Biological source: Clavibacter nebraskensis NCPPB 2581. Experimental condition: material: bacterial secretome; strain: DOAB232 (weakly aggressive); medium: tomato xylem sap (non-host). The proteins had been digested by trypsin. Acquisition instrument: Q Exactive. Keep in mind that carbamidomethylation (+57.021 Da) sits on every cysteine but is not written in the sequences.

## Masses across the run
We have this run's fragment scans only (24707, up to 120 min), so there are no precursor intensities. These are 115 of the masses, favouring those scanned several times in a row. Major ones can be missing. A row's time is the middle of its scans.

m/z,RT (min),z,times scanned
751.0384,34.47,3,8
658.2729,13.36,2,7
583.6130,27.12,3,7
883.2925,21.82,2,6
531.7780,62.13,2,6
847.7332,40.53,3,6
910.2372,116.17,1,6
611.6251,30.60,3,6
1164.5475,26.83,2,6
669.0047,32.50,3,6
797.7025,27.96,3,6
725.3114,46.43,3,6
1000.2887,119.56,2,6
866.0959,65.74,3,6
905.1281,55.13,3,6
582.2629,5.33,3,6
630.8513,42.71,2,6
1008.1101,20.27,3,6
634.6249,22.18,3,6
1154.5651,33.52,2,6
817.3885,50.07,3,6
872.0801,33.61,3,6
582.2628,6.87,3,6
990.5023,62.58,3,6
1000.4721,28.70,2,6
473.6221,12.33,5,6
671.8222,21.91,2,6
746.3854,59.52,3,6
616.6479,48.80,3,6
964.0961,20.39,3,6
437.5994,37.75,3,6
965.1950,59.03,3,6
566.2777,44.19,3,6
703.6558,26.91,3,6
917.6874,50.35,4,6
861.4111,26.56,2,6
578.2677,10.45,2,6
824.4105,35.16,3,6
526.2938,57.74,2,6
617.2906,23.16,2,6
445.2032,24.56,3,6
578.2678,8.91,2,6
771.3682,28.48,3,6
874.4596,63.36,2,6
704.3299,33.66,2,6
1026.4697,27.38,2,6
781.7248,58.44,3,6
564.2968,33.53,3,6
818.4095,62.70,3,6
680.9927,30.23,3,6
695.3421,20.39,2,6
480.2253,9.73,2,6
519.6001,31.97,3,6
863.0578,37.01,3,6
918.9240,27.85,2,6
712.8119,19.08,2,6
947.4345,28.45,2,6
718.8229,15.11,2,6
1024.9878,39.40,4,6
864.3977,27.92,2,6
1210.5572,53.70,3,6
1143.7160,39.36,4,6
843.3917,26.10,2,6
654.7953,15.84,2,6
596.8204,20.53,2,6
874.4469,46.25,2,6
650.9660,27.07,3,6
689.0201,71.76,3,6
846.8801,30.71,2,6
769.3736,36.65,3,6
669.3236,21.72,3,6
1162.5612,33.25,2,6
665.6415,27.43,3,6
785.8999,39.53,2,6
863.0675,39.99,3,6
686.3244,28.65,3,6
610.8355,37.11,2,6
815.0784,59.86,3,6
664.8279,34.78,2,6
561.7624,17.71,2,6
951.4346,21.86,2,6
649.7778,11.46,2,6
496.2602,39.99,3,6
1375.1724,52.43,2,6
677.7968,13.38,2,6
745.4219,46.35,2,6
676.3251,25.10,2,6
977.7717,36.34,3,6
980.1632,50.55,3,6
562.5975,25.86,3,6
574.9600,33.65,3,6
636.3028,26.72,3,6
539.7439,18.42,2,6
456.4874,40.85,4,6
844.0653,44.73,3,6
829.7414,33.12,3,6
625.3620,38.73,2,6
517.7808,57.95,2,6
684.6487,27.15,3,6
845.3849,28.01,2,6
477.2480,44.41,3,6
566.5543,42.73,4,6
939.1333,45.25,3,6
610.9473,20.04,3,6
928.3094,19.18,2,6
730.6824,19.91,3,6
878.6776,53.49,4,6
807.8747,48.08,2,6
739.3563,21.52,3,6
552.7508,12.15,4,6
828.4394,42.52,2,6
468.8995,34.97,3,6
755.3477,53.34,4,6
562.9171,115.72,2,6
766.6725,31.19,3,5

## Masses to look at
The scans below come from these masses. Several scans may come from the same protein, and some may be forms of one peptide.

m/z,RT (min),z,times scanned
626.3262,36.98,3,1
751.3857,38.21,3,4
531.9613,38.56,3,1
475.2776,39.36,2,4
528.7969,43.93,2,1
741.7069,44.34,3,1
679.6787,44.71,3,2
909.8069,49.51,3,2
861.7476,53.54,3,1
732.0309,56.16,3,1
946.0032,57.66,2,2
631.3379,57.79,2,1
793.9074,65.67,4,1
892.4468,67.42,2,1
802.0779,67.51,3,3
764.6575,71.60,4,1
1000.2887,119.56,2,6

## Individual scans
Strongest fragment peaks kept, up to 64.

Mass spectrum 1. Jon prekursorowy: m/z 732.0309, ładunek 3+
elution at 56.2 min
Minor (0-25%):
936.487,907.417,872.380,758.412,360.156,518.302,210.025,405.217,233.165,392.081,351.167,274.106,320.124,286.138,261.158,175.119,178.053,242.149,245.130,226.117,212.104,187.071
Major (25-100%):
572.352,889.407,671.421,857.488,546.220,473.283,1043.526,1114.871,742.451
Marked peaks: 175.119 -> y1, 473.283 -> y4, 572.352 -> y5, 671.421 -> y6, 742.451 -> y7, 857.488 -> y8, 907.417 -> b9, 889.407 -> b9-H2O, 187.071 -> internal DA, 245.130 -> internal PF, 274.106 -> internal TDG, 286.138 -> internal DAV, 360.156 -> internal PFD, 546.220 -> internal PFDAD
ID: QGVTFTDGTPFDADAVVANIR
Chance of being right: 0.90

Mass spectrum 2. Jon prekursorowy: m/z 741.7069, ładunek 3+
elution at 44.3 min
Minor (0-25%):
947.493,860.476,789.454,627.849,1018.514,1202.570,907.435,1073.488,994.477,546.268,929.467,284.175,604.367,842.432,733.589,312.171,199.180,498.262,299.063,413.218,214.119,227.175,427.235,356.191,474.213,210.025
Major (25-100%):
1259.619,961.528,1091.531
Marked peaks: 994.477 -> y9, 1091.531 -> y10, 546.268 -> y10^2+, 1259.619 -> y12, 227.175 -> b2, 199.180 -> a2
ID: ILYDTSGITPAPSGYFANHAK
Chance of being right: 0.90

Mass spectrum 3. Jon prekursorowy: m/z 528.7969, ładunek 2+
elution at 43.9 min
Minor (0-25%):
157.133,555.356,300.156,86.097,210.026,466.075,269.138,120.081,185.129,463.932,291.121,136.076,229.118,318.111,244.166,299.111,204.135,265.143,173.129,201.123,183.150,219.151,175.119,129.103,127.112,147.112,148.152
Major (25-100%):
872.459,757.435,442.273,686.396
Marked peaks: 175.119 -> y1, 442.273 -> y4, 555.356 -> y5, 686.396 -> y6, 757.435 -> y7, 872.459 -> y8, 185.129 -> b2, 300.156 -> b3, 157.133 -> a2, 201.123 -> internal ID-CO, 229.118 -> internal ID, 318.111 -> internal DAM, 86.097 -> L/I immonium
ID: AIDAMIPIGR
Chance of being right: 0.99

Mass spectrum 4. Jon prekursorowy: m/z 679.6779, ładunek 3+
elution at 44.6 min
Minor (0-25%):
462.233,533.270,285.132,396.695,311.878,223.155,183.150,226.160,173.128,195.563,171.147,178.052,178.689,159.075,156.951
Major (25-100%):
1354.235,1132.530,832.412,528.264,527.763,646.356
Marked peaks: 462.233 -> y4, 533.270 -> y5, 646.356 -> y6, 1132.530 -> y11
ID: VVDPLGNPIDGQGEIATEGR
Chance of being right: 0.90

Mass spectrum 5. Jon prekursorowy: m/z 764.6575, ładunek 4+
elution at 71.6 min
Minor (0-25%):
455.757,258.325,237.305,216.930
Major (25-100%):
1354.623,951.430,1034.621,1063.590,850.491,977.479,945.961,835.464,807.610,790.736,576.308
Marked peaks: 576.308 -> y6, 951.430 -> y10, 850.491 -> b9, 1034.621 -> b11, 945.961 -> y21-H2O^2+
ID: LIDAPGVLALALGTDGILTAGTAGSCAGTSVGR
Chance of being right: 0.60
Lower-ranked matches: another sequence or form (0.40)

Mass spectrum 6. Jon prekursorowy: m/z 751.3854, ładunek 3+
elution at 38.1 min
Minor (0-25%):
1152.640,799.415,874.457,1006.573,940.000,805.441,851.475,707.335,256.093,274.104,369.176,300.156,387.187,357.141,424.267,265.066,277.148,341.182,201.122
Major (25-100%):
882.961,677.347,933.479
Marked peaks: 677.347 -> y7, 805.441 -> y8, 1152.640 -> y11, 882.961 -> y18^2+, 933.479 -> y19^2+, 274.104 -> b3, 387.187 -> b4, 874.457 -> y18-NH3^2+, 256.093 -> b3-H2O, 369.176 -> b4-H2O, 201.122 -> internal SI
ID: DASITPASAANTFTVKPSTSASK
Chance of being right: 0.90

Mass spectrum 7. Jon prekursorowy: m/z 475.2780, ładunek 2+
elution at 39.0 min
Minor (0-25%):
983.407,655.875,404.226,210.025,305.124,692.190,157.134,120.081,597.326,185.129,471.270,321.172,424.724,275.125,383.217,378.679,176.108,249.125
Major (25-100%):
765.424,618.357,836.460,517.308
Marked peaks: 404.226 -> y3, 517.308 -> y4, 618.357 -> y5, 765.424 -> y6, 383.217 -> y6^2+, 836.460 -> y7, 185.129 -> b2, 157.134 -> a2, 249.125 -> internal FT, 120.081 -> F immonium
ID: LAFTLTQR
Chance of being right: 0.99

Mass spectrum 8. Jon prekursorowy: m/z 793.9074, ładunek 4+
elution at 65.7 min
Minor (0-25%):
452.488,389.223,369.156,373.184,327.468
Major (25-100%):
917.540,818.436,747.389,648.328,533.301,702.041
Marked peaks: 533.301 -> y5, 648.328 -> y6, 747.389 -> y7, 818.436 -> y8
ID: HVQDPATLSSTGYLALQAITDATAVDASTVR
Chance of being right: 0.60
Lower-ranked matches: another sequence or form (0.40)

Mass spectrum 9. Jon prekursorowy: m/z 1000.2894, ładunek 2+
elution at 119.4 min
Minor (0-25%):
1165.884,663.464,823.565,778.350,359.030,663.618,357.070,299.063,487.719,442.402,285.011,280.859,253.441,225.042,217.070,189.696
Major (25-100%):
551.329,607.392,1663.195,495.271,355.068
Marked peaks: none made
ID: unidentified

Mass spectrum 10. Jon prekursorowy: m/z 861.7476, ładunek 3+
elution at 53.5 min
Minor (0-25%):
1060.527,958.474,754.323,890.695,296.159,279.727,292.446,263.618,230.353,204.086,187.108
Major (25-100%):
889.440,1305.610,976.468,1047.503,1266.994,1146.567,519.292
Marked peaks: 519.292 -> y5, 889.440 -> y9, 976.468 -> y10, 1047.503 -> y11, 1146.567 -> y12, 958.474 -> y10-H2O
ID: GALEEAGAMEYTTIVASPASDPAGFK
Chance of being right: 0.60
Lower-ranked matches: another sequence or form (0.40)

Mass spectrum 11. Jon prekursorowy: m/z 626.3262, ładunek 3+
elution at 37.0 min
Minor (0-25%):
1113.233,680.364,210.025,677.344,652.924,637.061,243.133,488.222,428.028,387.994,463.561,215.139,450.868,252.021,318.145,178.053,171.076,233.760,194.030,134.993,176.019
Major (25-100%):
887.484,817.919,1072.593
Marked peaks: 677.344 -> y7, 887.484 -> y9, 1072.593 -> y11, 817.919 -> y16^2+, 243.133 -> b2, 215.139 -> a2
ID: LEFQTGEGKPLASVGSEK
Chance of being right: 0.90

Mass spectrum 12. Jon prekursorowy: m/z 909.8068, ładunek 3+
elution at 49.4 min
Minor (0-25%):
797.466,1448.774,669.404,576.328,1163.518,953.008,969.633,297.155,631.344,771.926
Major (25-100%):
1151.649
Marked peaks: 669.404 -> y6, 797.466 -> y7, 1151.649 -> y11, 576.328 -> y11^2+, 631.344 -> y12-H2O^2+, 297.155 -> internal PAQ
ID: DASALTATTAYVDPAQPGTVQLVQGPR
Chance of being right: 0.60
Lower-ranked matches: another sequence or form (0.40)

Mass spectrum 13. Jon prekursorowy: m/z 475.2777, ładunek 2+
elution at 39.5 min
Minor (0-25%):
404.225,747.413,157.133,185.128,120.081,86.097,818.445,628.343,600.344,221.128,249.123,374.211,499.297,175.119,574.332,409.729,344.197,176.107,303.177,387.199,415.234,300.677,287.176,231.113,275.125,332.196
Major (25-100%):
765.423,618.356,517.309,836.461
The same precursor as scan 7. Recurring here: that scan's b2, y3, y4, y5, y6 and y7.
Marked peaks: 175.119 -> y1, 303.177 -> y2, 404.225 -> y3, 517.309 -> y4, 618.356 -> y5, 765.423 -> y6, 836.461 -> y7, 185.128 -> b2, 332.196 -> b3, 387.199 -> y3-NH3, 499.297 -> y4-H2O, 600.344 -> y5-H2O, 300.677 -> y5-H2O^2+, 747.413 -> y6-H2O, 374.211 -> y6-H2O^2+, 818.445 -> y7-H2O, 409.729 -> y7-H2O^2+, 415.234 -> b4-H2O, 157.133 -> a2, 221.128 -> internal FT-CO, 231.113 -> internal FT-H2O, 249.123 -> internal FT, 86.097 -> L/I immonium, 120.081 -> F immonium
ID: LAFTLTQR
Chance of being right: 0.99

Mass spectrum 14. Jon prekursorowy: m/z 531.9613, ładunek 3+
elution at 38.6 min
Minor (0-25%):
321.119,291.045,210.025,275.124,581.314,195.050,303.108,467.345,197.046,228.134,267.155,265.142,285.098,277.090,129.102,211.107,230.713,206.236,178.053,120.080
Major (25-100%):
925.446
Marked peaks: none made
ID: no peptide assigned

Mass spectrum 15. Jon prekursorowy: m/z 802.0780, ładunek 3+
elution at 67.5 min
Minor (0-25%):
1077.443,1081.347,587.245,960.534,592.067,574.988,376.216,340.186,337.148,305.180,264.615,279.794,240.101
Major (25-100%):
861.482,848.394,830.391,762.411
Marked peaks: 305.180 -> y3, 376.216 -> y4, 762.411 -> y7, 861.482 -> y8, 960.534 -> y9, 848.394 -> b7, 337.148 -> b3-NH3, 587.245 -> b5-NH3, 830.391 -> b7-H2O, 340.186 -> internal PIE
ID: QPQYSPFPIEEQVVSIWAGTK
Chance of being right: 0.90

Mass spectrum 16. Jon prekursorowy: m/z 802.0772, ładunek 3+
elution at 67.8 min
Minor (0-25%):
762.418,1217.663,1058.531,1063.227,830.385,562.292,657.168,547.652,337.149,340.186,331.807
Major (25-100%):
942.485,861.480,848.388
The same precursor as scan 15 and at about the same time. Shared peaks include that scan's b7, y7 and y8.
Marked peaks: 562.292 -> y5, 762.418 -> y7, 861.480 -> y8, 1217.663 -> y11, 848.388 -> b7, 1058.531 -> b9, 337.149 -> b3-NH3, 830.385 -> b7-H2O, 340.186 -> internal PIE
ID: QPQYSPFPIEEQVVSIWAGTK
Chance of being right: 0.90

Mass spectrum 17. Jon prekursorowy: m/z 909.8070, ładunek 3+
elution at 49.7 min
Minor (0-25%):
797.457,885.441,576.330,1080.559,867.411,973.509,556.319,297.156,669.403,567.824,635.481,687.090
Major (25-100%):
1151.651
Marked peaks: 556.319 -> y5, 669.403 -> y6, 797.457 -> y7, 1151.651 -> y11, 576.330 -> y11^2+, 297.156 -> internal PAQ
ID: DASALTATTAYVDPAQPGTVQLVQGPR
Chance of being right: 0.60
Lower-ranked matches: another sequence or form (0.40)

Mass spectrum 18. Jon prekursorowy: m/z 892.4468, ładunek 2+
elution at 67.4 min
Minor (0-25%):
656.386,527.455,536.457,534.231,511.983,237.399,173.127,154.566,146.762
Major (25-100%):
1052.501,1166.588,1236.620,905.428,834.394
Marked peaks: 834.394 -> y8, 905.428 -> y9, 1052.501 -> y10, 1236.620 -> y12, 173.127 -> a2
ID: SLEAFAIFASDLDAASR
Chance of being right: 0.90

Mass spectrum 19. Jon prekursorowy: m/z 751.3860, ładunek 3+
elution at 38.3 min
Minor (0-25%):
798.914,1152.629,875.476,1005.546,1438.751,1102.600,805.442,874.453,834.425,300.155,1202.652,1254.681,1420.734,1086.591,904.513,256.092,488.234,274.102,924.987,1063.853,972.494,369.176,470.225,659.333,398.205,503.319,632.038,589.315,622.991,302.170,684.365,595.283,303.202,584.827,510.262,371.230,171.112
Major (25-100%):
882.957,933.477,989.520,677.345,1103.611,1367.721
Same precursor as scan 6 and at about the same time. The peaks in common include scan 6's b3, y7, y8, y11, y18^2+ and y19^2+.
Marked peaks: 677.345 -> y7, 805.442 -> y8, 904.513 -> y9, 1005.546 -> y10, 1152.629 -> y11, 1367.721 -> y13, 684.365 -> y13^2+, 1438.751 -> y14, 798.914 -> y16^2+, 834.425 -> y17^2+, 882.957 -> y18^2+, 933.477 -> y19^2+, 274.102 -> b3, 488.234 -> b5, 659.333 -> y7-H2O, 1420.734 -> y14-H2O, 874.453 -> y18-NH3^2+, 256.092 -> b3-H2O, 369.176 -> b4-H2O, 470.225 -> b5-H2O, 302.170 -> internal SIT, 398.205 -> internal PASAA
ID: DASITPASAANTFTVKPSTSASK
Chance of being right: 0.99

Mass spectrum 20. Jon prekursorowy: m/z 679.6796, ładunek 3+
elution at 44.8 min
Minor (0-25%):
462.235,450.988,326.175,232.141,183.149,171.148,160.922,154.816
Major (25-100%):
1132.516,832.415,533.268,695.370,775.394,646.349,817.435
Same precursor as scan 4 and at about the same time. Recurring here: that scan's y4, y5, y6 and y11.
Marked peaks: 232.141 -> y2, 462.235 -> y4, 533.268 -> y5, 646.349 -> y6, 775.394 -> y7, 832.415 -> y8, 1132.516 -> y11, 695.370 -> b7, 171.148 -> a2
ID: VVDPLGNPIDGQGEIATEGR
Chance of being right: 0.90

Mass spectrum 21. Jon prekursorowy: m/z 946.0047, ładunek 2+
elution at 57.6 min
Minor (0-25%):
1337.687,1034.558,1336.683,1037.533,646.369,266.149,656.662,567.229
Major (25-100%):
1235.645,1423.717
Marked peaks: 646.369 -> y5, 1037.533 -> y8, 1235.645 -> y10, 1336.683 -> y11, 1423.717 -> y12, 1337.687 -> y11 iso1
ID: ALPSVSTPTLYDTWLAR
Chance of being right: 0.90

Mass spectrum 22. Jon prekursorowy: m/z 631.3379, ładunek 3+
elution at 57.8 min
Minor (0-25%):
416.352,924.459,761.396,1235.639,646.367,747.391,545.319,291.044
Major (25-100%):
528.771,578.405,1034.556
Marked peaks: 545.319 -> y4, 646.367 -> y5, 761.396 -> y6, 924.459 -> y7, 1235.639 -> y10
ID: ALPSVSTPTLYDTWLAR via the M+1 peak
Chance of being right: 0.90

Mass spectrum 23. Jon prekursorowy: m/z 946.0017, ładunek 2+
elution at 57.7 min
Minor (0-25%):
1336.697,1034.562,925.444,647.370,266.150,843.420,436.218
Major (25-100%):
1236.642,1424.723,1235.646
Marked peaks: 1235.646 -> y10, 1336.697 -> y11
ID: ALPSVSTPTLYDTWLAR
Chance of being right: 0.60
Lower-ranked matches: another sequence or form (0.40)

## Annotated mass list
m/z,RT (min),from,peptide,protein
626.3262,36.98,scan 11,LEFQTGEGKPLASVGSEK,atpA
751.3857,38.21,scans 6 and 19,DASITPASAANTFTVKPSTSASK,Conserved secreted protein (A0AAI8ZHP1)
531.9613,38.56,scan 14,unassigned,-
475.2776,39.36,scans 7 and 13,LAFTLTQR,Conserved secreted protein (A0AAI8ZHP1)
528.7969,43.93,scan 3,AIDAMIPIGR,atpA
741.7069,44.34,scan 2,ILYDTSGITPAPSGYFANHAK,"Peptide ABC transporter, substrate-binding protein (A0AAI8ZI38)"
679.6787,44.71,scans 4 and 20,VVDPLGNPIDGQGEIATEGR,atpA
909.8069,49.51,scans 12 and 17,DASALTATTAYVDPAQPGTVQLVQGPR (uncertain),"Hypothetical secreted protein (A0AAI9EJQ0), if the peptide is right"
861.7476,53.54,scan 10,GALEEAGAMEYTTIVASPASDPAGFK (uncertain),"atpA, if the peptide is right"
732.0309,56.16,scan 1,QGVTFTDGTPFDADAVVANIR,"Peptide ABC transporter, substrate-binding protein (A0AAI8ZI38)"
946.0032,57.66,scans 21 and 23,ALPSVSTPTLYDTWLAR,"Peptide ABC transporter, substrate-binding protein (A0AAI8ZI38)"
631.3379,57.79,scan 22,ALPSVSTPTLYDTWLAR via the M+1 peak,"Peptide ABC transporter, substrate-binding protein (A0AAI8ZI38)"
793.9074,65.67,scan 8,HVQDPATLSSTGYLALQAITDATAVDASTVR (uncertain),"Peptide ABC transporter, substrate-binding protein (A0AAI8ZI38), if the peptide is right"
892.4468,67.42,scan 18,SLEAFAIFASDLDAASR,atpA
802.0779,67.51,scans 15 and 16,QPQYSPFPIEEQVVSIWAGTK,atpA
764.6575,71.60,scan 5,LIDAPGVLALALGTDGILTAGTAGSCAGTSVGR (uncertain),"Hypothetical secreted protein (A0AAI9EJQ0), if the peptide is right"
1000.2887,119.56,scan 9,unassigned,-

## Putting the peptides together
- Scans 1, 2, 21 and 22: 3 peptides of Peptide ABC transporter, substrate-binding protein (CMN_01455, A0AAI8ZI38). These scans cover residues 108-128, 452-472 and 532-548 of its 548 residues. Scans 8 and 23 may belong here too.
- Scans 3, 4, 11, 15, 16, 18 and 20: 5 peptides of ATP synthase subunit alpha (atpA, A0AAI9EK26). These scans cover residues 111-130, 156-165, 403-419, 434-454 and 509-526 of its 545 residues. Scan 10 may belong here too.
- Scans 6, 7, 13 and 19: 2 peptides of Conserved secreted protein (CMN_01220, A0AAI8ZHP1). These scans cover residues 124-146 and 172-179 of its 181 residues.